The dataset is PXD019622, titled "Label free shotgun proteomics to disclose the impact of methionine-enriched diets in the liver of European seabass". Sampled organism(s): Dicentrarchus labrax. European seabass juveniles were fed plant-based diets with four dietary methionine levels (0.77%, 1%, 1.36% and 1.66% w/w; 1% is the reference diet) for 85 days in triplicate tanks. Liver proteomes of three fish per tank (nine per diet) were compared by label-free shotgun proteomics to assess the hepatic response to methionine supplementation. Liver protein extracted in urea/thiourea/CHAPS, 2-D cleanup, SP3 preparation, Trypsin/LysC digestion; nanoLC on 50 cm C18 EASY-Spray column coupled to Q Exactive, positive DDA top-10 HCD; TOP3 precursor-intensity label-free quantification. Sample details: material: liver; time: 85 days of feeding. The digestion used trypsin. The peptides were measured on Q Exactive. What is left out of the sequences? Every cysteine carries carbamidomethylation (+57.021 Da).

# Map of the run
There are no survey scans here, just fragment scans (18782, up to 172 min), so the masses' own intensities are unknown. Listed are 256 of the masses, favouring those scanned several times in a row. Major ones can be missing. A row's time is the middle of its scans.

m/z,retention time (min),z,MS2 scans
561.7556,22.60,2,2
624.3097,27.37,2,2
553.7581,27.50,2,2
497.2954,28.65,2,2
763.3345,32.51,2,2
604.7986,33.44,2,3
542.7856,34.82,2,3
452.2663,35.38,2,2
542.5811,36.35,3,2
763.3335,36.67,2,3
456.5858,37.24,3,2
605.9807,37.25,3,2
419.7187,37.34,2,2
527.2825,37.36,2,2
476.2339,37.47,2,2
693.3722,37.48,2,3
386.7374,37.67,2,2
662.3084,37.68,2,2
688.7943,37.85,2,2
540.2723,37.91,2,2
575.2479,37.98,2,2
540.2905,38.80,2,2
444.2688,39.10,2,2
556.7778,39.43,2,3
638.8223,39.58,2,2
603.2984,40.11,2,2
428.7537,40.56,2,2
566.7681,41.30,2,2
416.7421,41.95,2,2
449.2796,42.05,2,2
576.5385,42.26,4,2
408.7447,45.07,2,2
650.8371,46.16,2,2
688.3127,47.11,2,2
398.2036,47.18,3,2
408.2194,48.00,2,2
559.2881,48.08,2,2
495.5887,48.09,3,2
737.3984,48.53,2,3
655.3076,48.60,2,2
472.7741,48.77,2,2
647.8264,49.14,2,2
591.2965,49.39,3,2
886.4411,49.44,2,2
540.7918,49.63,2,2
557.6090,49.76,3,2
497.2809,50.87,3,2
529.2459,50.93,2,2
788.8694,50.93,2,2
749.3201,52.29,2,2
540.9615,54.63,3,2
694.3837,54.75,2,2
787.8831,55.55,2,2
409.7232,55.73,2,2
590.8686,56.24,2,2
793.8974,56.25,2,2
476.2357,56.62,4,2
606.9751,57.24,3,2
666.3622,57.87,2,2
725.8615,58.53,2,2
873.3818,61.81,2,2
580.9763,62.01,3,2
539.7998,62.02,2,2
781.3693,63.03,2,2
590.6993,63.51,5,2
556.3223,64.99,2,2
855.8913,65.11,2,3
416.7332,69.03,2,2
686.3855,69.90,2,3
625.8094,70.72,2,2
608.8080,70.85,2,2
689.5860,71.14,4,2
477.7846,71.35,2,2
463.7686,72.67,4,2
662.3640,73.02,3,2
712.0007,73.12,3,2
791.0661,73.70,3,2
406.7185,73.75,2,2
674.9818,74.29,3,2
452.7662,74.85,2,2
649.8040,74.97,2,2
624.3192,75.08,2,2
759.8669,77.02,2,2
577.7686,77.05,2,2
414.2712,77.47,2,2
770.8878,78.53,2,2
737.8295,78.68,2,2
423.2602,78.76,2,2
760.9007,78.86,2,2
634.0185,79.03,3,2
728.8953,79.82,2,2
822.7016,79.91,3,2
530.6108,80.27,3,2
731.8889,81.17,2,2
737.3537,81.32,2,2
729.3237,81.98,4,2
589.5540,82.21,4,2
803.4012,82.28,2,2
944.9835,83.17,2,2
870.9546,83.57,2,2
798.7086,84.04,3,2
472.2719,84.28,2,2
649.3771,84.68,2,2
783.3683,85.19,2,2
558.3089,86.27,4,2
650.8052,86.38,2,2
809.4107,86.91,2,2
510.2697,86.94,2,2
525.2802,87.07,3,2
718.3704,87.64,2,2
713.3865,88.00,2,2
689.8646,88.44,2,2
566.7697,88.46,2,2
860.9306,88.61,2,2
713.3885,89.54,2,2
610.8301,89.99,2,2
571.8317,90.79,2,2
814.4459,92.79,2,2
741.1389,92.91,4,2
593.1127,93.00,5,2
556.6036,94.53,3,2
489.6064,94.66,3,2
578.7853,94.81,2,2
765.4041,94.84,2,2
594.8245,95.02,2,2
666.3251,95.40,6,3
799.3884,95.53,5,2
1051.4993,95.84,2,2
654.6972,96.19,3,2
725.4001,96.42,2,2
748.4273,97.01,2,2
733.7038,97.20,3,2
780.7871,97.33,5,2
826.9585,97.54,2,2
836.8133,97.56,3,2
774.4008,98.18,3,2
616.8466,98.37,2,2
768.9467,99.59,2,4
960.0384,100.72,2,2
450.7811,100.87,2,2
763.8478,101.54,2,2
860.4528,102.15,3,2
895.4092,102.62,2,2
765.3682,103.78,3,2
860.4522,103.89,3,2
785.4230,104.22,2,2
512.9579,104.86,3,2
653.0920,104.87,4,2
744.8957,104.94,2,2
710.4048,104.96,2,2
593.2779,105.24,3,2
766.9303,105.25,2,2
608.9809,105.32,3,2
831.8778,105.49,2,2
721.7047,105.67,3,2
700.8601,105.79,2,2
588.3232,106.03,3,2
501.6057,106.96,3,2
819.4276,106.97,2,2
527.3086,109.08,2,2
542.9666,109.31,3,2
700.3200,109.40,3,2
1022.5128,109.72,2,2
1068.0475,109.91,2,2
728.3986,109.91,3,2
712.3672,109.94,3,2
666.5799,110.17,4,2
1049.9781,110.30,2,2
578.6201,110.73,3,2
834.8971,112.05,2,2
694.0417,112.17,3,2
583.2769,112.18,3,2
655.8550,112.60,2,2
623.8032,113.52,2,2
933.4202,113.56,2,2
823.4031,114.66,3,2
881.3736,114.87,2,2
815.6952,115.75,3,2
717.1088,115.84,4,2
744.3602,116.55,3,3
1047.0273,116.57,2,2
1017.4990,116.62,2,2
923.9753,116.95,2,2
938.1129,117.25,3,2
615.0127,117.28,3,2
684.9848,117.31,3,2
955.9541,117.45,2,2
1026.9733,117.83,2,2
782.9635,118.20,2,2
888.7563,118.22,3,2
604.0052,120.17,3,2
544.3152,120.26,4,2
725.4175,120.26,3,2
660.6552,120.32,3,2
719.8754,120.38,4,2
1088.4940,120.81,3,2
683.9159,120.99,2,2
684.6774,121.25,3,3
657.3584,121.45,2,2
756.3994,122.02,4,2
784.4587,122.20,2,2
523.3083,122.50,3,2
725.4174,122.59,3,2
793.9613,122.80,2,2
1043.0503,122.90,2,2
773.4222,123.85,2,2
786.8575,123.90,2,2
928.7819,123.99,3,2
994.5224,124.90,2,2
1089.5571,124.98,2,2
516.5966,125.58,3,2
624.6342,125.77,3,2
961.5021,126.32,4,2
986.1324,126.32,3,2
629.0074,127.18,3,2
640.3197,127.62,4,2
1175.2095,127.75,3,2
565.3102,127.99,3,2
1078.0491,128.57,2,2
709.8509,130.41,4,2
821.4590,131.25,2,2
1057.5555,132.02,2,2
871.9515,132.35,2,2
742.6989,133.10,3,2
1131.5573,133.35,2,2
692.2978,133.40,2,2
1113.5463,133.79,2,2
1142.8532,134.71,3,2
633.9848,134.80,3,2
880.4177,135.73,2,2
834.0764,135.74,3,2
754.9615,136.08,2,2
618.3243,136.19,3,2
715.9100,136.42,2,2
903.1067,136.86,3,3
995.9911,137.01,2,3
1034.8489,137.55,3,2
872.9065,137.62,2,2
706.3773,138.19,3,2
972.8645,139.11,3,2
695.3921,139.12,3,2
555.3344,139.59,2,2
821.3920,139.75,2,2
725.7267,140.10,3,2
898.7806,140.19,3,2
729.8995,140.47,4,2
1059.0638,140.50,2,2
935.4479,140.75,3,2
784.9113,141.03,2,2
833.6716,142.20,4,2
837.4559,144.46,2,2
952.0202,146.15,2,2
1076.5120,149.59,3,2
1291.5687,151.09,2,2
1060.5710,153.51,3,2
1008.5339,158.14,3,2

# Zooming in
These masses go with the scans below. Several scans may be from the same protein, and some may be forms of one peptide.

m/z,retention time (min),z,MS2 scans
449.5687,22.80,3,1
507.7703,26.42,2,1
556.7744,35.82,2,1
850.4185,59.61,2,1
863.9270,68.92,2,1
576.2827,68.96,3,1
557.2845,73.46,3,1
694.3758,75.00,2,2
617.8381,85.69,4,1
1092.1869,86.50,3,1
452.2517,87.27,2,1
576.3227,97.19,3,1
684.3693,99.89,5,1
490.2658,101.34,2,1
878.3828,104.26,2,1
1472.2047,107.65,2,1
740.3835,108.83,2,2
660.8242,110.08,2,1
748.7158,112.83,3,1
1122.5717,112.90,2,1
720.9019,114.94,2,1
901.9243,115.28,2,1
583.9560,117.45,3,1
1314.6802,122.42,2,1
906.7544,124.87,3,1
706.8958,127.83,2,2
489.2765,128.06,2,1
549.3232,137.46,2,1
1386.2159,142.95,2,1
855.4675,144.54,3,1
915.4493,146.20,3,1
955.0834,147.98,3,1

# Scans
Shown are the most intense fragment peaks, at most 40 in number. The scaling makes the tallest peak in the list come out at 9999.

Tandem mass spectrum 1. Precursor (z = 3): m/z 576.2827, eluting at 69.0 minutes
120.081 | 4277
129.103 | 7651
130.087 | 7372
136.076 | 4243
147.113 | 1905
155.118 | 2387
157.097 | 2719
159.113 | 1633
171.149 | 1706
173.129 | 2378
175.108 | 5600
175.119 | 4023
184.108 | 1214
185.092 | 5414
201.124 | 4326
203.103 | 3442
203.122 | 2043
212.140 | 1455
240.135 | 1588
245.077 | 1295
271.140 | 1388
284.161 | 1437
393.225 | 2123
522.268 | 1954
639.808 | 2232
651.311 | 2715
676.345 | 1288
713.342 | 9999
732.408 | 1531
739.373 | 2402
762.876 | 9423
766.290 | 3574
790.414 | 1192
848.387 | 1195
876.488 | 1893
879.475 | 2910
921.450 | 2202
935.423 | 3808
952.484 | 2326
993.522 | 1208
Fragment assignments: y1+ +R 175.119, y3+ +AF 393.225, y4+ +E 522.268, y5+ +E 651.311, y10++ 639.808, y11++ +F 713.342, y12++ +V 762.876, b2+ +TT 203.103, b2-H2O+ 185.092, b3-H2O+ 284.161, a2+ 175.108, internal-TV-CO 173.129, internal-TV 201.124, immonium F 120.081
Potential peptides: {"TTVFERDQVEEAFR": 0.99}

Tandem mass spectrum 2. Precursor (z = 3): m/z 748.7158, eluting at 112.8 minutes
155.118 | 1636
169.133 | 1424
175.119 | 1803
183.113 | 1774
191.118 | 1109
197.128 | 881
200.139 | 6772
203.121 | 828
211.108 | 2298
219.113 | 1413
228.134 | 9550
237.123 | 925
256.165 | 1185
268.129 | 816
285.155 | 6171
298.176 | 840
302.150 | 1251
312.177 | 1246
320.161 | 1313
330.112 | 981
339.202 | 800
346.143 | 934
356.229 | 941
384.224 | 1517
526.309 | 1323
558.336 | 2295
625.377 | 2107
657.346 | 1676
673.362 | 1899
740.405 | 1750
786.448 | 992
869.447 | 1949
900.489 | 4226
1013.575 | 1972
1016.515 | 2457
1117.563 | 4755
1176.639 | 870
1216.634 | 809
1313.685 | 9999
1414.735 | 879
Fragment assignments: y1+ +R 175.119, y2+ +H 312.177, y4+ +TI 526.309, y5+ +V 625.377, y6+ +D 740.405, y7+ +E 869.447, y8+ +F 1016.515, y9+ +T 1117.563, y10+ +V 1216.634, y11+ +P 1313.685, y11++ 657.346, y12+ +T 1414.735, b2+ +NL 228.134, b3+ +G 285.155, b4+ +V 384.224, b2-NH3+ 211.108, b3-NH3+ 268.129, a2+ 200.139, a4+ 356.229, internal-PV-CO 169.133, internal-PV 197.128, internal-GVV 256.165, internal-TPV 298.176, internal-VMD 346.143
Potential peptides: {"NLGVVMDTTPVTFEDVTIHR": 0.99}

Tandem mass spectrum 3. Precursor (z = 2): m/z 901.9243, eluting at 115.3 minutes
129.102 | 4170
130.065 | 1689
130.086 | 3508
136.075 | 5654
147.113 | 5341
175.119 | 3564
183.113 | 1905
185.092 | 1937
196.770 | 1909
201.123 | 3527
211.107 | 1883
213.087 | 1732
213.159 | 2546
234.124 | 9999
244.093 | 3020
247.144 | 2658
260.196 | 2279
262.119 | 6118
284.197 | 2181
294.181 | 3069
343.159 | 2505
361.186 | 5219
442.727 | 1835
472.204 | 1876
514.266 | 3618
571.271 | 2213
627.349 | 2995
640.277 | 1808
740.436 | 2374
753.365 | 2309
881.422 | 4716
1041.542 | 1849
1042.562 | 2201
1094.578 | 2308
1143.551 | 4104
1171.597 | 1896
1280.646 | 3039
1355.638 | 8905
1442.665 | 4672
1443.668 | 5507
Fragment assignments: y1+ +R 175.119, y5+ 753.365, y6+ +Q 881.422, y8+ +YV 1143.551, y10+ +PD 1355.638, y11+ +S 1442.665, b2+ +NF 262.119, b3+ +V 361.186, a2+ 234.124, internal-SP 185.092, internal-PD 213.087, internal-FV 247.144, immonium Y 136.075, y11+ isotope 1443.668
Potential peptides: {"NFVSPDYVQYWTQR": 0.99}

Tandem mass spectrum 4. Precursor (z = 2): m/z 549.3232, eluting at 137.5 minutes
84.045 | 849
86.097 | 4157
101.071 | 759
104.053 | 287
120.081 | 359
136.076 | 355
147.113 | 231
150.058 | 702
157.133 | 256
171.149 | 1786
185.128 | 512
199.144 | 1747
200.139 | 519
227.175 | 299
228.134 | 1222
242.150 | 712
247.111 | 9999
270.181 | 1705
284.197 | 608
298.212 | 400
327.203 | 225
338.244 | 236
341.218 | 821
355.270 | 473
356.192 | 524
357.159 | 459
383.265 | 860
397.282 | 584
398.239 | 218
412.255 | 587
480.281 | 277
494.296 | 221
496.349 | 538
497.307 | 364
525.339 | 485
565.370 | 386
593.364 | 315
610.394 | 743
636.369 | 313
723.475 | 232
Fragment assignments: y1+ +M 150.058, y2+ +P 247.111, b2+ +VV 199.144, b3+ +A 270.181, b4+ +L 383.265, b5+ +L 496.349, b6+ +N 610.394, b7+ +I 723.475, y3-H2O+ 357.159, b6-NH3+ 593.364, a2+ 171.149, a4+ 355.270, internal-AL-CO 157.133, internal-AL 185.128, internal-LN-CO 200.139, internal-LL 227.175, internal-LN 228.134, internal-IQ 242.150, internal-VAL 284.197, internal-ALL 298.212, internal-LLN 341.218, internal-NIQ 356.192, internal-VALL 397.282, internal-ALLN 412.255, immonium Q-NH3 84.045, immonium L/I 86.097, immonium Q 101.071, immonium M 104.053
Potential peptides: {"VVALLNIQPM": 0.99}

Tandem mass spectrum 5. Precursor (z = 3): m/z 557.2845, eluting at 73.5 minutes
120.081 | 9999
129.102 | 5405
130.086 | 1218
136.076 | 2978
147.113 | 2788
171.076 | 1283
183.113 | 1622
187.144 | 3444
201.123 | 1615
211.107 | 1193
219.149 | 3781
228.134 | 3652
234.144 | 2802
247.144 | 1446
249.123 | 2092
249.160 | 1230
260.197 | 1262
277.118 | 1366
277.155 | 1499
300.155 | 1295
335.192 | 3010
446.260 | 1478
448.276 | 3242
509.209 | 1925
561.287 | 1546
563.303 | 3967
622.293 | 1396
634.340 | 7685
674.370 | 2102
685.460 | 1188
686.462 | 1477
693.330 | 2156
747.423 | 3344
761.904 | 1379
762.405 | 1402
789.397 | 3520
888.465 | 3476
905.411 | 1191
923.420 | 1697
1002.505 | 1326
Fragment assignments: y1+ +K 147.113, y2+ +S 234.144, y3+ +T 335.192, y4+ +L 448.276, y5+ +D 563.303, y6+ +A 634.340, y7+ +L 747.423, b4+ 509.209, b5+ +L 622.293, b6+ +A 693.330, b8+ +TE 923.420, y1-H2O+ 129.102, y1-NH3+ 130.086, b8-H2O+ 905.411, internal-LAD 300.155
Potential peptides: {"NQEHLATELADLTSK": 0.99}

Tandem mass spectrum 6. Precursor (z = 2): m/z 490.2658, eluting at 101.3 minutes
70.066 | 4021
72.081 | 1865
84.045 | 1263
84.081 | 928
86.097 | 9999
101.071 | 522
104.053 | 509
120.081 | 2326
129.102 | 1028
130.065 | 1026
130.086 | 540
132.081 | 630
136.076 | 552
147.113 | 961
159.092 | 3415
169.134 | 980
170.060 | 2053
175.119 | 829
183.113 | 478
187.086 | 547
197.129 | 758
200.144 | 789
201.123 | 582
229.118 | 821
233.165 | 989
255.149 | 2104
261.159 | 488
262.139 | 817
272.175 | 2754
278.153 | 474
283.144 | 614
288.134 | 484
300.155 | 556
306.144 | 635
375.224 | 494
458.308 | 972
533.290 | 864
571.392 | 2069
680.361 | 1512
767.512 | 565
Fragment assignments: y1+ +K 147.113, y2+ +D 262.139, y3+ +I 375.224, y5+ +GT 533.290, y6+ +F 680.361, y1-H2O+ 129.102, y1-NH3+ 130.086, a2+ 272.175, internal-LF-CO 233.165, internal-LF 261.159, internal-FGT-H2O 288.134, internal-FGT 306.144, immonium K-NH3 84.081, immonium L/I 86.097, immonium F 120.081, immonium W 159.092
Potential peptides: {"WLFGTIDK": 0.99}
Further peaks fit a co-eluting peptide: IDAASDQPVLAVLR (3+, m/z 489.94): y1+ 175.119, b2+ 229.118, b3+ 300.155, y4+ 458.308, y5+ 571.392, y7+ 767.512

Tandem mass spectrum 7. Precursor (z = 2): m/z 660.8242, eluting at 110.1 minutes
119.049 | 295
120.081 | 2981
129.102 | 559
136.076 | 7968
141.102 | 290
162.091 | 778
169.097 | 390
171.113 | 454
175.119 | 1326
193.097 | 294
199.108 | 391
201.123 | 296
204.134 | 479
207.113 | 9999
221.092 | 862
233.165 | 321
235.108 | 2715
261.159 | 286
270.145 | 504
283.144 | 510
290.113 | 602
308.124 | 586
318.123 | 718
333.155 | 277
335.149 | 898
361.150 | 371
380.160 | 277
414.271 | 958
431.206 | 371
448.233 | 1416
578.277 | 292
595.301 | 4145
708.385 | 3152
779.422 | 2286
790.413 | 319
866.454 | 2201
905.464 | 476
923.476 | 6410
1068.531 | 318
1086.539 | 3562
Fragment assignments: y1+ +R 175.119, y2+ +C 335.149, y3+ +L 448.233, y4+ +F 595.301, y5+ +L 708.385, y6+ +A 779.422, y7+ +S 866.454, y8+ +G 923.476, y9+ +Y 1086.539, b2+ +SF 235.108, y2-NH3+ 318.123, y3-NH3+ 431.206, y4-NH3+ 578.277, y8-H2O+ 905.464, y9-H2O+ 1068.531, b3-H2O+ 380.160, a2+ 207.113, internal-YG-CO 193.097, internal-YG 221.092, internal-LF-CO 233.165, internal-LF 261.159, internal-YGS-H2O 290.113, internal-YGS 308.124, immonium F 120.081, immonium Y 136.076
Potential peptides: {"SFYGSALFLCR": 0.99}

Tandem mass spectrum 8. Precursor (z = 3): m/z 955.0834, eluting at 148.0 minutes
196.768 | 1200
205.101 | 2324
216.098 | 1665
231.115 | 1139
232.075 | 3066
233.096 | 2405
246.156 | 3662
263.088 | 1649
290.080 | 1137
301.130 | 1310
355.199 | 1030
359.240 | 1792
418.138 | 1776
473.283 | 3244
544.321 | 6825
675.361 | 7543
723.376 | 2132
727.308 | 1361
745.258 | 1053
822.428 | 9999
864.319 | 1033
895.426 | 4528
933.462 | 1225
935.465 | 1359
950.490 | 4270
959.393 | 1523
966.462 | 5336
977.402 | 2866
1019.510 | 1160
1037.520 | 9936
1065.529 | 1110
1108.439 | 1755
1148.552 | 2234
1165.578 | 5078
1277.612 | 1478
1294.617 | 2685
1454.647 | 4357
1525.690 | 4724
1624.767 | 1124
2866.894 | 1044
Fragment assignments: y2+ +AR 246.156, y3+ +L 359.240, y4+ +N 473.283, y5+ +A 544.321, y6+ +M 675.361, y7+ +F 822.428, y8+ +Q 950.490, y9+ +S 1037.520, y10+ +Q 1165.578, y11+ +E 1294.617, y12+ +C 1454.647, y13+ +A 1525.690, y14+ +V 1624.767, b2+ +TM 233.096, b7+ 864.319, b8+ +I 977.402, b9+ +M 1108.439, y8-NH3+ 933.462, y9-H2O+ 1019.510, y10-NH3+ 1148.552, b8-H2O+ 959.393, a2+ 205.101, internal-QS 216.098, internal-MV 231.115, internal-AC 232.075, internal-MM 263.088, internal-CE 290.080, internal-WN 301.130, internal-CEQ 418.138
Potential peptides: {"TMEDSWNIMMVACEQSQFMANLAR": 0.99}

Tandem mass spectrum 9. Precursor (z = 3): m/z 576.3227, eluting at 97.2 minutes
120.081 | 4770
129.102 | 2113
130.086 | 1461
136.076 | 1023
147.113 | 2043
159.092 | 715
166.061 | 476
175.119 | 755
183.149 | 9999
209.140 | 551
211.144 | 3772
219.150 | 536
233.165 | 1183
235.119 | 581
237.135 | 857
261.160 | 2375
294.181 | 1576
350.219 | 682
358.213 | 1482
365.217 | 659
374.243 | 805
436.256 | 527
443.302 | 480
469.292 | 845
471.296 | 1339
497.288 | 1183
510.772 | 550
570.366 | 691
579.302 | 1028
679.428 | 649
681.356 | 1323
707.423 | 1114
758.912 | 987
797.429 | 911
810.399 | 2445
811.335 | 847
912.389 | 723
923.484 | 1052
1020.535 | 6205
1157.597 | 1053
Fragment assignments: y1+ +K 147.113, y2+ +F 294.181, y3+ +A 365.217, y4+ +A 436.256, y7+ +GST 681.356, y8+ +E 810.399, y9+ +I 923.484, y10+ +P 1020.535, y10++ 510.772, y11+ +H 1157.597, y11++ 579.302, y14++ +FLV 758.912, b2+ +PL 211.144, b3+ +F 358.213, b4+ +L 471.296, b5+ +V 570.366, b6+ +H 707.423, y1-H2O+ 129.102, y1-NH3+ 130.086, a2+ 183.149, a4+ 443.302, a6+ 679.428, internal-VH-CO 209.140, internal-LF-CO 233.165, internal-HP 235.119, internal-VH 237.135, internal-LF 261.160, internal-LVH 350.219, internal-LFL 374.243, internal-FLVH 497.288, immonium F 120.081
Potential peptides: {"PLFLVHPIEGSTAAFK": 0.99}

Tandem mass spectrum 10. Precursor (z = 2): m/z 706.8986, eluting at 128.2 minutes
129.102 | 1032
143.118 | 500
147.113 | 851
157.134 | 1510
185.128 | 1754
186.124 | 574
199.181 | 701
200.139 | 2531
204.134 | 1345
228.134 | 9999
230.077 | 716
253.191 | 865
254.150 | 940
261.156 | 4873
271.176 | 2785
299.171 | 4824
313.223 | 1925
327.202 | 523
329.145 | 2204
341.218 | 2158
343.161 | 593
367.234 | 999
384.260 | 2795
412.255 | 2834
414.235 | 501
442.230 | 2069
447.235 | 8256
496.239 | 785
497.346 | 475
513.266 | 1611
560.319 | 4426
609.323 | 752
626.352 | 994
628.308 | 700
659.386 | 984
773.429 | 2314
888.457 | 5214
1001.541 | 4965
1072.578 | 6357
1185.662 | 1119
Fragment assignments: y1+ +K 147.113, y2+ +G 204.134, y3+ +G 261.156, y4+ +W 447.235, y5+ +L 560.319, y6+ +V 659.386, y7+ +N 773.429, y8+ +D 888.457, y9+ +I 1001.541, y10+ +A 1072.578, y11+ +I 1185.662, b3+ +GGI 228.134, b4+ +I 341.218, b5+ +A 412.255, y1-H2O+ 129.102, y2-H2O+ 186.124, a3+ 200.139, a4+ 313.223, a5+ 384.260, internal-IA-CO 157.134, internal-IA 185.128, internal-DN 230.077, internal-NVL 327.202, internal-DNV 329.145, internal-IDN 343.161, internal-IDNV 442.230
Potential peptides: {"GGIIAIDNVLWGGK": 0.99}

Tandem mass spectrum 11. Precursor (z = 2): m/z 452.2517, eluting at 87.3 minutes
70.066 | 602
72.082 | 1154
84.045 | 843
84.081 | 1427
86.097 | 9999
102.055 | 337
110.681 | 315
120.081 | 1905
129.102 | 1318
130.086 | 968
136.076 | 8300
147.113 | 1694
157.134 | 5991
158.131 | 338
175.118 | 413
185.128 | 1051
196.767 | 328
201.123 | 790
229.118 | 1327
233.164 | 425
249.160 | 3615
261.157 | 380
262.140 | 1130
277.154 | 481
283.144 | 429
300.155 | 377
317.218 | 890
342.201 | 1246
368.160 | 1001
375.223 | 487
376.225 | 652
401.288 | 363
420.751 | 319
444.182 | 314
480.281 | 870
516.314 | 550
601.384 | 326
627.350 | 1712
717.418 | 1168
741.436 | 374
Fragment assignments: y1+ +K 147.113, y3+ +GL 317.218, y4+ +Y 480.281, y5+ +F 627.350, b2+ +YL 277.154, y1-H2O+ 129.102, y1-NH3+ 130.086, a2+ 249.160, internal-LF-CO 233.164, internal-LF 261.157, internal-FYG 368.160, immonium K-NH3 84.081, immonium L/I 86.097, immonium F 120.081, immonium Y 136.076
Potential peptides: {"YLFYGLK": 0.95}

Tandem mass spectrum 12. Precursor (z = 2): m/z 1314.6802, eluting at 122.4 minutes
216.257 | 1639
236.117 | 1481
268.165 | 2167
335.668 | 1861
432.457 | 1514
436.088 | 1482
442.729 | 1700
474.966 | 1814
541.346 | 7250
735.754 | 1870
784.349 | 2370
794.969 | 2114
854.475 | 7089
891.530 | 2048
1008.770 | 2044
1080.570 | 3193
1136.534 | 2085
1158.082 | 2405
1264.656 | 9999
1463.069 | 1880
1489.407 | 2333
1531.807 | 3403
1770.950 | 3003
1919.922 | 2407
Fragment assignments: y5+ 541.346, y8+ +PSE 854.475, y10+ +PE 1080.570, y12+ +PS 1264.656, y15+ +GPL 1531.807, y19+ 1919.922, y23++ 1158.082, internal-IPG 268.165
Potential peptides: {"LSIPGLQGESDGPLPSPEPSEPGLVR": 0.90}

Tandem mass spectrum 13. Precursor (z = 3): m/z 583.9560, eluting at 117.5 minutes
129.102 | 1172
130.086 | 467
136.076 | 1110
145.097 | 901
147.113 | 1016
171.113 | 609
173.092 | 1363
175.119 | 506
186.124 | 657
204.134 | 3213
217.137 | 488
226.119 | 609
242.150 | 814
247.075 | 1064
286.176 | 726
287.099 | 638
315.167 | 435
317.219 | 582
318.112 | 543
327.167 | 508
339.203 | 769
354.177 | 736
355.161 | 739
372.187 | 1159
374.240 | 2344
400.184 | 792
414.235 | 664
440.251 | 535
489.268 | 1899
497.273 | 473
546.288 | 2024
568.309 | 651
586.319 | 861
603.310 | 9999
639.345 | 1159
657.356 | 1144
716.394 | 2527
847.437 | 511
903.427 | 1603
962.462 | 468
Fragment assignments: y1+ +K 147.113, y2+ +G 204.134, y3+ +I 317.219, y4+ +G 374.240, y5+ +D 489.268, y6+ +G 546.288, y7+ +G 603.310, y8+ +L 716.394, y9+ +M 847.437, y10+ +D 962.462, b2+ +TA 173.092, b3+ +I 286.176, b4+ +Q 414.235, b6+ +TA 586.319, b7+ +A 657.356, b9+ +MD 903.427, y1-H2O+ 129.102, y1-NH3+ 130.086, y2-H2O+ 186.124, b5-H2O+ 497.273, b6-H2O+ 568.309, b7-H2O+ 639.345, a2+ 145.097, internal-LG 171.113, internal-IQ 242.150, internal-MD 247.075, internal-GGDG 287.099, internal-AMD 318.112, internal-QTAA 372.187
Potential peptides: {"TAIQTAAMDMLGGDGIGK": 0.99}

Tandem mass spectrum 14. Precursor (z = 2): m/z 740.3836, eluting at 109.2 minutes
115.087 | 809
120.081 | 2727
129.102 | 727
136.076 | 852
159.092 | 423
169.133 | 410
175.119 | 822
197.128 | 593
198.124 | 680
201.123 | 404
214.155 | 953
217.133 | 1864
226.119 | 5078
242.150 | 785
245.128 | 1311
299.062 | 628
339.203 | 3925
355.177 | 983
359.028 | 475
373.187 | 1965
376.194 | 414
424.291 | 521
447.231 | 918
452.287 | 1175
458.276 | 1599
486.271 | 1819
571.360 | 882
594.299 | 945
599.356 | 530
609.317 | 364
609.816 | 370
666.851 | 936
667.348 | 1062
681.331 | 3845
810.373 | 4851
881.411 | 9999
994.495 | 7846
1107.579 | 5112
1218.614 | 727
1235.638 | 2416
Fragment assignments: y1+ +R 175.119, y3+ +NS 376.194, y4+ +A 447.231, y5+ +F 594.299, y6+ +S 681.331, y7+ +E 810.373, y8+ +A 881.411, y9+ +L 994.495, y10+ +L 1107.579, y11+ +Q 1235.638, y12++ +P 666.851, b2+ +FP 245.128, b3+ +Q 373.187, b4+ +L 486.271, b5+ +L 599.356, b11+ 1218.614, y11-H2O++ 609.317, b3-H2O+ 355.177, a2+ 217.133, a4+ 458.276, a5+ 571.360, internal-PQ-CO 198.124, internal-QL-CO 214.155, internal-PQ 226.119, internal-QL 242.150, internal-PQL 339.203, internal-PQLL 452.287, immonium F 120.081, y11-H2O++ isotope 609.816, y12++ isotope 667.348
Potential peptides: {"FPQLLAESFANSR": 0.99}

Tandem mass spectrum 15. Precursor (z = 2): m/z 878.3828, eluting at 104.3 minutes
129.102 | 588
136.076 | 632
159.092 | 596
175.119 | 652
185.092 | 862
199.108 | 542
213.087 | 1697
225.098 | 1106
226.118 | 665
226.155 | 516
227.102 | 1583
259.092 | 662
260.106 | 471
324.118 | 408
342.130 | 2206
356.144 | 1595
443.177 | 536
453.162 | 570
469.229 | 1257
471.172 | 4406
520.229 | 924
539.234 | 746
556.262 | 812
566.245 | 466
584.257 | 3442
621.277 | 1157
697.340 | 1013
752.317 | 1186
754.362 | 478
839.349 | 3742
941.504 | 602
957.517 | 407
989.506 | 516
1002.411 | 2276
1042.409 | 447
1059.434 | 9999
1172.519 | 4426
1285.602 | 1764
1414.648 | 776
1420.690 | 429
Fragment assignments: y1+ +R 175.119, y4+ +GCQ 520.229, y5+ +T 621.277, y6+ +M 752.317, y7+ +S 839.349, y8+ +Y 1002.411, y9+ +G 1059.434, y10+ +L 1172.519, y11+ +L 1285.602, y12+ +E 1414.648, b2+ +DP 213.087, b3+ +E 342.130, b4+ +E 471.172, b5+ +L 584.257, b6+ +L 697.340, b7+ +G 754.362, y9-NH3+ 1042.409, b3-H2O+ 324.118, b4-H2O+ 453.162, b5-H2O+ 566.245, a2+ 185.092, a4+ 443.177, a5+ 556.262, internal-PE-CO 199.108, internal-PE 227.102, internal-EE 259.092, internal-PEE 356.144, internal-PEEL 469.229, immonium Y 136.076
Potential peptides: {"DPEELLGYSMTGCQR": 0.90}

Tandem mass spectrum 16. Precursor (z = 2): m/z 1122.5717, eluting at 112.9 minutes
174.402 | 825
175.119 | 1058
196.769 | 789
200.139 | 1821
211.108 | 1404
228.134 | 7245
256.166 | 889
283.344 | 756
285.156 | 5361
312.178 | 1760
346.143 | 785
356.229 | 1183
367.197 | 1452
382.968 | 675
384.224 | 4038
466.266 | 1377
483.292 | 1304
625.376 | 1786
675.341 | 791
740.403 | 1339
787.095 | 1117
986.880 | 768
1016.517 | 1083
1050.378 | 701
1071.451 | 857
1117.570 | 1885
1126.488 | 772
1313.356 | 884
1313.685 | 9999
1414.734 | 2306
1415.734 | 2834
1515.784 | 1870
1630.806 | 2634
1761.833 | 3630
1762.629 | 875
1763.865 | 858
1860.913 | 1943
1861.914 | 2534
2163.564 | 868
The same neutral mass as scan 2, in a different charge state and at about the same time. The peaks in common include scan 2's y1+, y2+, y5+, y6+, y8+, y9+, y11+ and y12+.
Fragment assignments: y1+ +R 175.119, y2+ +H 312.178, y5+ +VTI 625.376, y6+ +D 740.403, y8+ +FE 1016.517, y9+ +T 1117.570, y11+ +PV 1313.685, y12+ +T 1414.734, y13+ +T 1515.784, y14+ +D 1630.806, y15+ +M 1761.833, y16+ +V 1860.913, b2+ +NL 228.134, b3+ +G 285.156, b4+ +V 384.224, b5+ +V 483.292, b2-NH3+ 211.108, b4-NH3+ 367.197, b5-NH3+ 466.266, a2+ 200.139, a4+ 356.229, internal-GVV 256.166, internal-VMD 346.143, y12+ isotope 1415.734, y16+ isotope 1861.914
Potential peptides: {"NLGVVMDTTPVTFEDVTIHR": 0.99}

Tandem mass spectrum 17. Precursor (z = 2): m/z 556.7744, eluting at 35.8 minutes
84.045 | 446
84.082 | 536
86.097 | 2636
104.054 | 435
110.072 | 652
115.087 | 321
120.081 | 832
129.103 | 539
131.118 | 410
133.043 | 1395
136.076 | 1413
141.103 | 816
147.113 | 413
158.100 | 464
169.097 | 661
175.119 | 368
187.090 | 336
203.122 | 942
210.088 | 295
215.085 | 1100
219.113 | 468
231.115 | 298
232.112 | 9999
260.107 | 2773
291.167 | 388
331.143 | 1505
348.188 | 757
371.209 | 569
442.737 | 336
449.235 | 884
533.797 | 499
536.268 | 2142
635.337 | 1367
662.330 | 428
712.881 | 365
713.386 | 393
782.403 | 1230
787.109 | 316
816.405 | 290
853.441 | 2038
Fragment assignments: none
Potential peptides: not identified

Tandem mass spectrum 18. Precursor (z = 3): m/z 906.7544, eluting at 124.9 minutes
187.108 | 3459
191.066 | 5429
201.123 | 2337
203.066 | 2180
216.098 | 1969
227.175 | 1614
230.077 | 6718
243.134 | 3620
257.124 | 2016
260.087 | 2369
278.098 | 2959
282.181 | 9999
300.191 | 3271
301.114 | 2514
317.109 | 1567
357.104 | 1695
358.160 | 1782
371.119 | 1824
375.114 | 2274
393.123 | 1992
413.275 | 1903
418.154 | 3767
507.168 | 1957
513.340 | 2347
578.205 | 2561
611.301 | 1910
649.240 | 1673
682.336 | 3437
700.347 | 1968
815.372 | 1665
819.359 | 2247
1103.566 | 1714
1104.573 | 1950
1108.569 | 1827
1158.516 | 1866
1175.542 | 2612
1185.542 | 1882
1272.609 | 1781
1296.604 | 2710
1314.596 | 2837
Fragment assignments: y2+ +GD 191.066, y3+ +S 278.098, y4+ +D 393.123, y5+ +N 507.168, y6+ +A 578.205, y7+ +A 649.240, b2+ +VS 187.108, b3+ +I 300.191, b4+ +L 413.275, y3-H2O+ 260.087, y4-H2O+ 375.114, b3-H2O+ 282.181, internal-AAN 257.124, internal-AND 301.114, internal-NDS 317.109, internal-LED 358.160
Potential peptides: {"VSILEDAALDSFHSQISQQAANDSGD": 0.90}

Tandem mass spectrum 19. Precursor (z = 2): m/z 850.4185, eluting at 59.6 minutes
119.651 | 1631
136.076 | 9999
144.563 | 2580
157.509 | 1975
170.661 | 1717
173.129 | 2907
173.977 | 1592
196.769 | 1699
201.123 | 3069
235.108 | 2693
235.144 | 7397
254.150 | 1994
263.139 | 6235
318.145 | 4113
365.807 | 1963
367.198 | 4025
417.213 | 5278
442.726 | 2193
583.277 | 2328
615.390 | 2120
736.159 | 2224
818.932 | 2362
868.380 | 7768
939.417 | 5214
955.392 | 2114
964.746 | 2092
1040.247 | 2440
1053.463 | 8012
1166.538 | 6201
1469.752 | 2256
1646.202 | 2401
Fragment assignments: y3+ +GYK 367.198, y5+ +TD 583.277, y8+ +GNN 868.380, y9+ +A 939.417, y10+ +N 1053.463, y11+ +L 1166.538, b2+ +VY 263.139, b4-H2O+ 417.213, a2+ 235.144, internal-TV-CO 173.129, internal-TV 201.123, internal-YA 235.108, immonium Y 136.076
Potential peptides: {"VYATVLNAGNNTDGYK": 0.90}

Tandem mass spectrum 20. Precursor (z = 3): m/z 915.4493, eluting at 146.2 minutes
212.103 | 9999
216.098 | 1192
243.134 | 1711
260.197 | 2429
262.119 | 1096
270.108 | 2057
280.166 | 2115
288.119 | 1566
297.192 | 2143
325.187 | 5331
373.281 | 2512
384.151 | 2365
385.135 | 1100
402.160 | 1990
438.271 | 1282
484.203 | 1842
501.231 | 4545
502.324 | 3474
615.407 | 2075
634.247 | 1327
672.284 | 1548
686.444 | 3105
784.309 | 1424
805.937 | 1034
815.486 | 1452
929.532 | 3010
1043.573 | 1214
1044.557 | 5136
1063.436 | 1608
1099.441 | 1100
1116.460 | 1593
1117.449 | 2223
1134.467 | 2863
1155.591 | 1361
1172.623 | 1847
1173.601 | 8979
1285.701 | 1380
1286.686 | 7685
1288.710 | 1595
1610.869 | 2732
Fragment assignments: none
Potential peptides: unidentified

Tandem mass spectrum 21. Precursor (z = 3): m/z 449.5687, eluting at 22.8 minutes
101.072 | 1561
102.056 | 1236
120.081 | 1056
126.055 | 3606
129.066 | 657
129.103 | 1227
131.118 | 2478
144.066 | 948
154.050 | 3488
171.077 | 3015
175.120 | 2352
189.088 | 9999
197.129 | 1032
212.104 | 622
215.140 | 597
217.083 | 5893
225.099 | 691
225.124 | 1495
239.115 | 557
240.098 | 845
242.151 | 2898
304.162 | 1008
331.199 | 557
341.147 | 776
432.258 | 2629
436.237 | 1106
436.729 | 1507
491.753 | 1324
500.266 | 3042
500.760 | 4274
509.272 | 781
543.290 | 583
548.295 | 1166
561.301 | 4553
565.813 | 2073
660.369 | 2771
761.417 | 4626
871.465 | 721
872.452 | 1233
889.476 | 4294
Fragment assignments: y1+ +R 175.120, y2+ +E 304.162, y3+ +K 432.258, y4+ +E 561.301, y5+ +V 660.369, y6+ +T 761.417, y7+ +Q 889.476, y8++ +Q 509.272, y9++ +L 565.813, b2+ +SE 217.083, y4-H2O+ 543.290, y7-H2O+ 871.465, y7-NH3+ 872.452, y7-H2O++ 436.237, y7-NH3++ 436.729, y8-H2O++ 500.266, y8-NH3++ 500.760, a2+ 189.088, internal-LQ 242.151, immonium Q 101.072, immonium E 102.056
Potential peptides: {"SELQQTVEKER": 0.99}

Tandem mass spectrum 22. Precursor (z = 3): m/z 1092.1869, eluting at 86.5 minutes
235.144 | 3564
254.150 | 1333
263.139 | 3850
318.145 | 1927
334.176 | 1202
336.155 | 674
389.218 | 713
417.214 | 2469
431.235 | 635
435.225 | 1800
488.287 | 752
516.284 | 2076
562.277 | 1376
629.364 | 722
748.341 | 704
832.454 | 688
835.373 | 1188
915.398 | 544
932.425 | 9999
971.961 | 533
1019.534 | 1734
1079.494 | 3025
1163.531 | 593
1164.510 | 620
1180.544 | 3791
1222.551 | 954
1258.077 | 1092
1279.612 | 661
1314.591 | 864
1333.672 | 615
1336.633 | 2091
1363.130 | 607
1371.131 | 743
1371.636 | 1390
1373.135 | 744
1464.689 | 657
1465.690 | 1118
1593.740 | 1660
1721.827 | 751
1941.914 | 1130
Fragment assignments: y3+ +QQR 431.235, y4+ +M 562.277, y6+ +GE 748.341, y7+ +S 835.373, y8+ +P 932.425, y9+ +F 1079.494, y10+ +T 1180.544, y11+ +V 1279.612, y12+ +G 1336.633, y13+ +Q 1464.689, y14+ +E 1593.740, y15+ +K 1721.827, y17+ +GY 1941.914, y24++ 1314.591, y25++ +L 1371.131, b2+ +VY 263.139, b3+ +A 334.176, b4+ +T 435.225, b8+ 832.454, y8-NH3+ 915.398, b4-H2O+ 417.214, b5-H2O+ 516.284, b6-H2O+ 629.364, a2+ 235.144, internal-YAT-H2O 318.145, internal-YAT 336.155, y25++ isotope 1371.636, y13+ isotope 1465.690
Potential peptides: {"VYATVLNAGNNTDGYKEQGVTFPSGEMQQR": 0.99}

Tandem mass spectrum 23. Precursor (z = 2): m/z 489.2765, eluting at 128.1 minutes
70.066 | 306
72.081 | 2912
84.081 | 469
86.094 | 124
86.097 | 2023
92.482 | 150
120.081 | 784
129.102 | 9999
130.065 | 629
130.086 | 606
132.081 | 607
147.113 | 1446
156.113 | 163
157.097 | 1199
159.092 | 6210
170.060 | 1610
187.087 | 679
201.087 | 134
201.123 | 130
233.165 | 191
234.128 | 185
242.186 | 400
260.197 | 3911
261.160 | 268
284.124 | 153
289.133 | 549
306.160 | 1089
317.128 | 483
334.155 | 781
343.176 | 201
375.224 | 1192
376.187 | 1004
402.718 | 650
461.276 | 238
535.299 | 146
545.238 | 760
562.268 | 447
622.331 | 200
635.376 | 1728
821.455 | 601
Fragment assignments: y1+ +K 147.113, y2+ +L 260.197, y3+ +D 375.224, y5+ +FL 635.376, y6+ +W 821.455, b2+ +GV 157.097, b3+ +W 343.176, y1-NH3+ 130.086, y2-H2O+ 242.186, y6-NH3++ 402.718, a2+ 129.102, internal-FL-CO 233.165, internal-FL 261.160, internal-WF-CO 306.160, internal-WF 334.155, internal-FLD 376.187, internal-WFLD 562.268, immonium V 72.081, immonium K-NH3 84.081, immonium L/I 86.097, immonium F 120.081, immonium W 159.092
Potential peptides: {"GVWFLDLK": 0.98}

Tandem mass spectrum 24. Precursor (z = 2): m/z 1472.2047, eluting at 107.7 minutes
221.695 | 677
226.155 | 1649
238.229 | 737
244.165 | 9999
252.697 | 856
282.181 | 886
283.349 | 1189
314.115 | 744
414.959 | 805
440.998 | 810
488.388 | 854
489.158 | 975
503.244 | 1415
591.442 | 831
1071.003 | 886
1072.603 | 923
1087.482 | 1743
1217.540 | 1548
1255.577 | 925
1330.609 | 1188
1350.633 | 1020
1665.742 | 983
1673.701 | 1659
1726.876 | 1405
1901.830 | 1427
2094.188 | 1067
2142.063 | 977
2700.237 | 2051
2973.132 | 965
Fragment assignments: y2+ +PK 244.165, y5+ +SGD 503.244, y12+ 1217.540, y13+ +I 1330.609, b16+ 1726.876, b26+ 2700.237, b26++ 1350.633, y2-H2O+ 226.155, y16-NH3+ 1665.742, b3-H2O+ 282.181, b24-H2O++ 1255.577
Potential peptides: {"VSILEDAALDSFHSQISQQAANDSGDPK": 0.60}

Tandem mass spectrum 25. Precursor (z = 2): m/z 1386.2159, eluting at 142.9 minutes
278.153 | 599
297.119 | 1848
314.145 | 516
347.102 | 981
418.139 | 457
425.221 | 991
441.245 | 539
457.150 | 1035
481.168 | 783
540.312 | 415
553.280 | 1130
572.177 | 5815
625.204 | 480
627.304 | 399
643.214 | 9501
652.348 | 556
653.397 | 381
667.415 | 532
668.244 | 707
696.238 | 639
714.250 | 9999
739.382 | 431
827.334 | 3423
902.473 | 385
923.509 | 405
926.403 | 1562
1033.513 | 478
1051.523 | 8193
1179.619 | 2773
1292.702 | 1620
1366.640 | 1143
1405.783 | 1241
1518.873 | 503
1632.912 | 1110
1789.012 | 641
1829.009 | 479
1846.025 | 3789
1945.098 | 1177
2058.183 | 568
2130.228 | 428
Fragment assignments: y2+ +MK 278.153, y3+ +F 425.221, y4+ +Q 553.280, y5+ +V 652.348, y6+ +S 739.382, y9+ +PNT 1051.523, y10+ +K 1179.619, y11+ +L 1292.702, y12+ +L 1405.783, y13+ +L 1518.873, y14+ +N 1632.912, y16+ +GV 1789.012, y17+ +G 1846.025, y17++ 923.509, y18+ +V 1945.098, y19+ +L 2058.183, b3+ +[-17.0265]-QGQ 297.119, b4+ +C 457.150, b5+ +D 572.177, b6+ +A 643.214, b7+ +A 714.250, b8+ +L 827.334, b9+ +V 926.403, b14+ 1366.640, y9-H2O+ 1033.513, y17-NH3+ 1829.009, b6-H2O+ 625.204, b7-H2O+ 696.238, internal-CDA 347.102, internal-CDAA 418.139, internal-KPNT 441.245, internal-PNTSVQ 627.304
Potential peptides: {"[-17.0265]-QGQCDAALVGGVNLLLKPNTSVQFMK": 0.99}

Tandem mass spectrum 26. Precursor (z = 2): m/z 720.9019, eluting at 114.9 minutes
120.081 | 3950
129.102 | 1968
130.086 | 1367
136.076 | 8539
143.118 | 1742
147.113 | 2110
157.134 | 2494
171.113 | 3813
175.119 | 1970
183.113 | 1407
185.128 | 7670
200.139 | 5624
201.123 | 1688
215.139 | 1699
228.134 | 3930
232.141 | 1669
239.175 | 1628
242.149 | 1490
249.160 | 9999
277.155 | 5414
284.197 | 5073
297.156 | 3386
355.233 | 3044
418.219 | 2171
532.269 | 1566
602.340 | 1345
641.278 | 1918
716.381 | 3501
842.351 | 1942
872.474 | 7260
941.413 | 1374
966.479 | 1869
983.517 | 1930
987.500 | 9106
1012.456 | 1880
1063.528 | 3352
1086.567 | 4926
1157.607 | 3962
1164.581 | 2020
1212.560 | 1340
Fragment assignments: y1+ +R 175.119, y2+ +G 232.141, y3+ +W 418.219, y5+ +AL 602.340, y6+ +N 716.381, y8+ +GV 872.474, y9+ +D 987.500, y10+ +V 1086.567, y11+ +A 1157.607, b2+ +LA 185.128, b3+ +V 284.197, b4+ +A 355.233, a2+ 157.134, internal-AV-CO 143.118, internal-AV 171.113, internal-AVA 242.149
Potential peptides: {"LAVAVDGVNALWGR": 0.99}

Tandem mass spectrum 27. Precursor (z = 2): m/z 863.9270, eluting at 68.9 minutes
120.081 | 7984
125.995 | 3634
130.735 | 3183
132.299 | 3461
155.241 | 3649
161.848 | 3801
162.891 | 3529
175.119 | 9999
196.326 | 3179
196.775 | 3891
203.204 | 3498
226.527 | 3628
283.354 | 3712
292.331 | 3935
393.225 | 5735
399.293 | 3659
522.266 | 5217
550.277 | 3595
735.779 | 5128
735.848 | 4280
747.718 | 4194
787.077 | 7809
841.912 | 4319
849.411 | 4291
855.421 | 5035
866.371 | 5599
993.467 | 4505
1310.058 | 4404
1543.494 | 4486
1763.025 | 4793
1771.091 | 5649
Same neutral mass as scan 1, in a different charge state and at about the same time. Shared peaks include that scan's y1+, y3+ and y4+.
Fragment assignments: y1+ +R 175.119, y3+ +AF 393.225, y4+ +E 522.266, y8+ 993.467, b7+ 849.411, immonium F 120.081
Potential peptides: {"TTVFERDQVEEAFR": 0.90}

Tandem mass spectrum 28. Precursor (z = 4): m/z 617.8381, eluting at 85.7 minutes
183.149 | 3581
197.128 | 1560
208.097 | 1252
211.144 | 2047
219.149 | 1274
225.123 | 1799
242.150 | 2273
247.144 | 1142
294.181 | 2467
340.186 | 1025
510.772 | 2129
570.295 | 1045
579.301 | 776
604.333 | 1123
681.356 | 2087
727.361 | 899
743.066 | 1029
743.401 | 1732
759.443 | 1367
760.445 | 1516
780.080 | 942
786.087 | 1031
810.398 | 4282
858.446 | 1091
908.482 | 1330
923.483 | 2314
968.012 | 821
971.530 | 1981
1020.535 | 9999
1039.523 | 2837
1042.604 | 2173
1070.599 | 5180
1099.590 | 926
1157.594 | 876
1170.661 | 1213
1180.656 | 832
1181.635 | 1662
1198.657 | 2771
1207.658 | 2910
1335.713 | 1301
Relative to scan 9, the neutral mass is about 741.38 Da heavier. Recurring here: that scan's y2+, y7+, y8+, y9+, y10+, y10++, y11+ and y11++. Shifted by that mass: scan 9's b3+ to 1099.590 (b9+ here).
Fragment assignments: y2+ +FK 294.181, y7+ 681.356, y8+ +E 810.398, y9+ +I 923.483, y10+ +P 1020.535, y10++ 510.772, y11+ +H 1157.594, y11++ 579.301, y20+++ 743.066, b2+ +IQ 242.150, b9+ 1099.590, y11-H2O++ 570.295, b2-NH3+ 225.123, internal-PL-CO 183.149, internal-PL 211.144, internal-PIE 340.186, y20+++ isotope 743.401
Potential peptides: {"IQSQERPLFLVHPIEGSTAAFK": 0.90}

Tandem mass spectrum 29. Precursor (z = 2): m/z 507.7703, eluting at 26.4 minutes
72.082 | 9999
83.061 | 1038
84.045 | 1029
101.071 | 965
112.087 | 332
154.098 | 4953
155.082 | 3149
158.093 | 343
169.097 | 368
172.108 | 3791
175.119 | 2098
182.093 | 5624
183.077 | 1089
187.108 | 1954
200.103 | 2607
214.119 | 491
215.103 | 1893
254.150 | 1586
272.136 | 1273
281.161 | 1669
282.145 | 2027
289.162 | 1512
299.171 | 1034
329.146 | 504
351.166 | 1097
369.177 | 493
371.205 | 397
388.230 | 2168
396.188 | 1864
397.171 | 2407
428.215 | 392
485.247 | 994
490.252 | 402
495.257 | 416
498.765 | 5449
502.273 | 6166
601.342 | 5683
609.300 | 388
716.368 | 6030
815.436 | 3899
Fragment assignments: y1+ +R 175.119, y2+ +N 289.162, y3+ +V 388.230, y4+ +N 502.273, y5+ +V 601.342, y6+ +D 716.368, y7+ +V 815.436, b2+ +QA 200.103, b3+ +V 299.171, y1-NH3+ 158.093, y2-NH3+ 272.136, y3-NH3+ 371.205, y4-NH3+ 485.247, b2-H2O+ 182.093, b2-NH3+ 183.077, b3-H2O+ 281.161, b3-NH3+ 282.145, b4-H2O+ 396.188, b4-NH3+ 397.171, b5-H2O+ 495.257, b6-H2O+ 609.300, a1+ 101.071, a2+ 172.108, prec-H2O++ 498.765, internal-VD-CO 187.108, internal-VN 214.119, internal-VD 215.103, internal-DVN 329.146, internal-VDVN 428.215, immonium V 72.082, immonium Q-NH3 84.045, immonium R-NH3 112.087
Potential peptides: {"QAVDVNVNR": 0.99}

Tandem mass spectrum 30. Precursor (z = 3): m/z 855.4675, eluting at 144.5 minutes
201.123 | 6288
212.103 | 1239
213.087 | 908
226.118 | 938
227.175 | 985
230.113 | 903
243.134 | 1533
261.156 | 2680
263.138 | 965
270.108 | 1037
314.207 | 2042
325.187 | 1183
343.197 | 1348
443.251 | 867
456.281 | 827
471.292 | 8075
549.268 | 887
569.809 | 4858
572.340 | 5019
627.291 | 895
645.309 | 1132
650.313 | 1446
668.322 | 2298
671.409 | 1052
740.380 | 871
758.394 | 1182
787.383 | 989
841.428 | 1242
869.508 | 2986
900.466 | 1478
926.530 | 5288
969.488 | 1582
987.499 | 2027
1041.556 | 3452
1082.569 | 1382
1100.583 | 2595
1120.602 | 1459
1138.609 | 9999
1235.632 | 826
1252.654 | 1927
Fragment assignments: y2+ +NK 261.156, y4+ +PL 471.292, y5+ +T 572.340, y6+ +V 671.409, y8+ +PT 869.508, y9+ +G 926.530, y10+ +D 1041.556, y11+ +P 1138.609, y11++ 569.809, y12+ +N 1252.654, b2+ +SL 201.123, b3+ +L 314.207, b4+ +E 443.251, b6+ +SD 645.309, b7+ +L 758.394, b9+ +TQ 987.499, b10+ +L 1100.583, y11-H2O+ 1120.602, y12-NH3+ 1235.632, b7-H2O+ 740.380, b8-H2O+ 841.428, b9-H2O+ 969.488, b10-H2O+ 1082.569, internal-NP 212.103, internal-PD 213.087, internal-LL 227.175, internal-TQ 230.113, internal-LE 243.134, internal-PDG 270.108, internal-PLN 325.187, internal-LTQ 343.197, internal-LTQL 456.281
Potential peptides: {"SLLESDLTQLLVNPDGPTVTPLNK": 0.99}

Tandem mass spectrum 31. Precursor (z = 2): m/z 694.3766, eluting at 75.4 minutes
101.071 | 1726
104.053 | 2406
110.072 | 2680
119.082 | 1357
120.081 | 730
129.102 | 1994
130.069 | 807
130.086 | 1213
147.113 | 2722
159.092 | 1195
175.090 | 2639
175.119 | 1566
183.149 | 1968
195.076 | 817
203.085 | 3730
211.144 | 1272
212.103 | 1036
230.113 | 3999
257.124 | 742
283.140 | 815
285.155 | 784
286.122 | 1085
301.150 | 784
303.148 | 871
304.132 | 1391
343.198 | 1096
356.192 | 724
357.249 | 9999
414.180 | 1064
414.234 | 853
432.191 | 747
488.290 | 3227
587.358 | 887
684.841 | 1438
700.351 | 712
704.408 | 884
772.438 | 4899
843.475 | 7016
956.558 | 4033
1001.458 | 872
Fragment assignments: y1+ +K 147.113, y3+ +PI 357.249, y4+ +M 488.290, y5+ +V 587.358, y7+ +GQ 772.438, y8+ +A 843.475, y9+ +L 956.558, b2+ +MA 203.085, b3+ +T 304.132, b4+ +Q 432.191, y1-H2O+ 129.102, y1-NH3+ 130.086, b3-H2O+ 286.122, b4-H2O+ 414.180, a2+ 175.090, internal-PI-CO 183.149, internal-PI 211.144, internal-TQ-H2O 212.103, internal-TQ 230.113, internal-AGQ 257.124, internal-ATQ-H2O 283.140, internal-GQV 285.155, internal-ATQ 301.150, internal-TQL 343.198, internal-AGQV 356.192, internal-ATQL 414.234, immonium Q 101.071, immonium M 104.053
Potential peptides: {"MATQLAGQVMPIK": 0.99}

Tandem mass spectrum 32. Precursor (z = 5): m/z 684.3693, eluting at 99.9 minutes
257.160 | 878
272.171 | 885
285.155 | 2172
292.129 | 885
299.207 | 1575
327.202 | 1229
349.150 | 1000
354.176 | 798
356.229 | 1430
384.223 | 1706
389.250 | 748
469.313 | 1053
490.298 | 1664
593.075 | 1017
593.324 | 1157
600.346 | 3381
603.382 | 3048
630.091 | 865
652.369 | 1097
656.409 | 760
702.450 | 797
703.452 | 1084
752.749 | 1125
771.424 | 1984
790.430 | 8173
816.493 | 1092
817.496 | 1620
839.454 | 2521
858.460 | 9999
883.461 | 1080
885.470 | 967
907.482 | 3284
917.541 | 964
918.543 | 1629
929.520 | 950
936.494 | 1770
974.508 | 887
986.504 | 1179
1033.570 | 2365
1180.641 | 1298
Fragment assignments: y6+ 600.346, y9+ +PAD 883.461, y18+++ 652.369, y22+++ 771.424, y23+++ +G 790.430, y24+++ +F 839.454, y25+++ +G 858.460, y26+++ +F 907.482, y27+++ +S 936.494, y28+++ +N 974.508, b4+ 327.202, b5+ +G 384.223, a4+ 299.207, a5+ 356.229, internal-GIN 285.155, internal-SFG 292.129, internal-NSF 349.150
Potential peptides: {"GGIVGINSFGFGGSNVHVILRPAERPADVAAPSR": 0.90}
Further peaks fit a co-eluting peptide: GEFDTNVLTLTR (2+, m/z 683.36): y3+ 389.250, y4+ 490.298, y5+ 603.382, y6+ 702.450, y7+ 816.493, y8+ 917.541

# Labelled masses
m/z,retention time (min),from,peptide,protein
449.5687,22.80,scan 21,SELQQTVEKER,Fatty acid synthase (A0A8P4GFA7)
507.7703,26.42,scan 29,QAVDVNVNR,Fatty acid synthase (A0A8P4GFA7)
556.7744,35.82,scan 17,unlabelled,-
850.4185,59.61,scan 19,VYATVLNAGNNTDGYK,Fatty acid synthase (A0A8P4GFA7)
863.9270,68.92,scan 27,TTVFERDQVEEAFR,Fatty acid synthase (A0A8P4GFA7)
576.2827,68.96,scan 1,TTVFERDQVEEAFR,Fatty acid synthase (A0A8P4GFA7)
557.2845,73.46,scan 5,NQEHLATELADLTSK,msna
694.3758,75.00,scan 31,MATQLAGQVMPIK,rpl13
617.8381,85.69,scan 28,IQSQERPLFLVHPIEGSTAAFK,Fatty acid synthase (A0A8P4GFA7)
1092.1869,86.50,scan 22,VYATVLNAGNNTDGYKEQGVTFPSGEMQQR,Fatty acid synthase (A0A8P4GFA7)
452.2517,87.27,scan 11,YLFYGLK,dap3
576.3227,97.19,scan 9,PLFLVHPIEGSTAAFK,Fatty acid synthase (A0A8P4GFA7)
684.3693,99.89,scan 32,GGIVGINSFGFGGSNVHVILRPAERPADVAAPSR,Fatty acid synthase (A0A8P4GFA7)
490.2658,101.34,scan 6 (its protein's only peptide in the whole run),WLFGTIDK,Ethanolamine kinase (A0A8P4K323) (rests on one peptide)
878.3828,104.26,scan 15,DPEELLGYSMTGCQR,Fatty acid synthase (A0A8P4GFA7)
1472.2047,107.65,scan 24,VSILEDAALDSFHSQISQQAANDSGDPK (uncertain),"Fatty acid synthase (A0A8P4GFA7), if the peptide is right"
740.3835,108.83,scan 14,FPQLLAESFANSR,Fatty acid synthase (A0A8P4GFA7)
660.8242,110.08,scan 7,SFYGSALFLCR,Fatty acid synthase (A0A8P4GFA7)
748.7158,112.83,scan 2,NLGVVMDTTPVTFEDVTIHR,Fatty acid synthase (A0A8P4GFA7)
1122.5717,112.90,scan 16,NLGVVMDTTPVTFEDVTIHR,Fatty acid synthase (A0A8P4GFA7)
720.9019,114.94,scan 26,LAVAVDGVNALWGR,dap3
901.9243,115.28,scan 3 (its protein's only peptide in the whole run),NFVSPDYVQYWTQR,gde1 (rests on one peptide)
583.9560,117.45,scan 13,TAIQTAAMDMLGGDGIGK,Hydroxysteroid dehydrogenase-like protein 2 (A0A8P4KP60)
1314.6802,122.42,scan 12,LSIPGLQGESDGPLPSPEPSEPGLVR,a variant or close relative of Fatty acid synthase (A0A8P4GFA7)
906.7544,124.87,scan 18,VSILEDAALDSFHSQISQQAANDSGD,Fatty acid synthase (A0A8P4GFA7)
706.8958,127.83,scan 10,GGIIAIDNVLWGGK,COMTD1
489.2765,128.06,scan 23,GVWFLDLK,Hydroxysteroid dehydrogenase-like protein 2 (A0A8P4KP60)
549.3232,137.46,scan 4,VVALLNIQPM,Fatty acid synthase (A0A8P4GFA7)
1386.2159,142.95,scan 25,[-17.0265]-QGQCDAALVGGVNLLLKPNTSVQFMK,Fatty acid synthase (A0A8P4GFA7)
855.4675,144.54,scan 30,SLLESDLTQLLVNPDGPTVTPLNK,Fatty acid synthase (A0A8P4GFA7)
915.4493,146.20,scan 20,unlabelled,-
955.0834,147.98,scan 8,TMEDSWNIMMVACEQSQFMANLAR,COMTD1

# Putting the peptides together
- Scans 1, 2, 4, 7, 9, 12, 14, 15, 16, 18, 19, 21, 22, 25, 27, 28, 29, 30 and 32: 17 peptides of Fatty acid synthase (A0A8P4GFA7) or of its close relatives. Scan 24 may belong here too.
- Scans 8 and 10: 2 peptides of Catechol-O-methyltransferase domain-containing protein 1 (COMTD1, E6ZHH2). These scans cover residues 70-93 and 199-212 of its 256 residues.
- Scans 11 and 26: 2 peptides of Small ribosomal subunit protein mS29 (dap3, A0A8P4GBG2). These scans cover residues 139-145 and 275-288 of its 415 residues.
- Scans 13 and 23: 2 peptides of Hydroxysteroid dehydrogenase-like protein 2 (LOC127367653, A0A8P4KP60). These scans cover residues 202-219 and 340-347 of its 415 residues.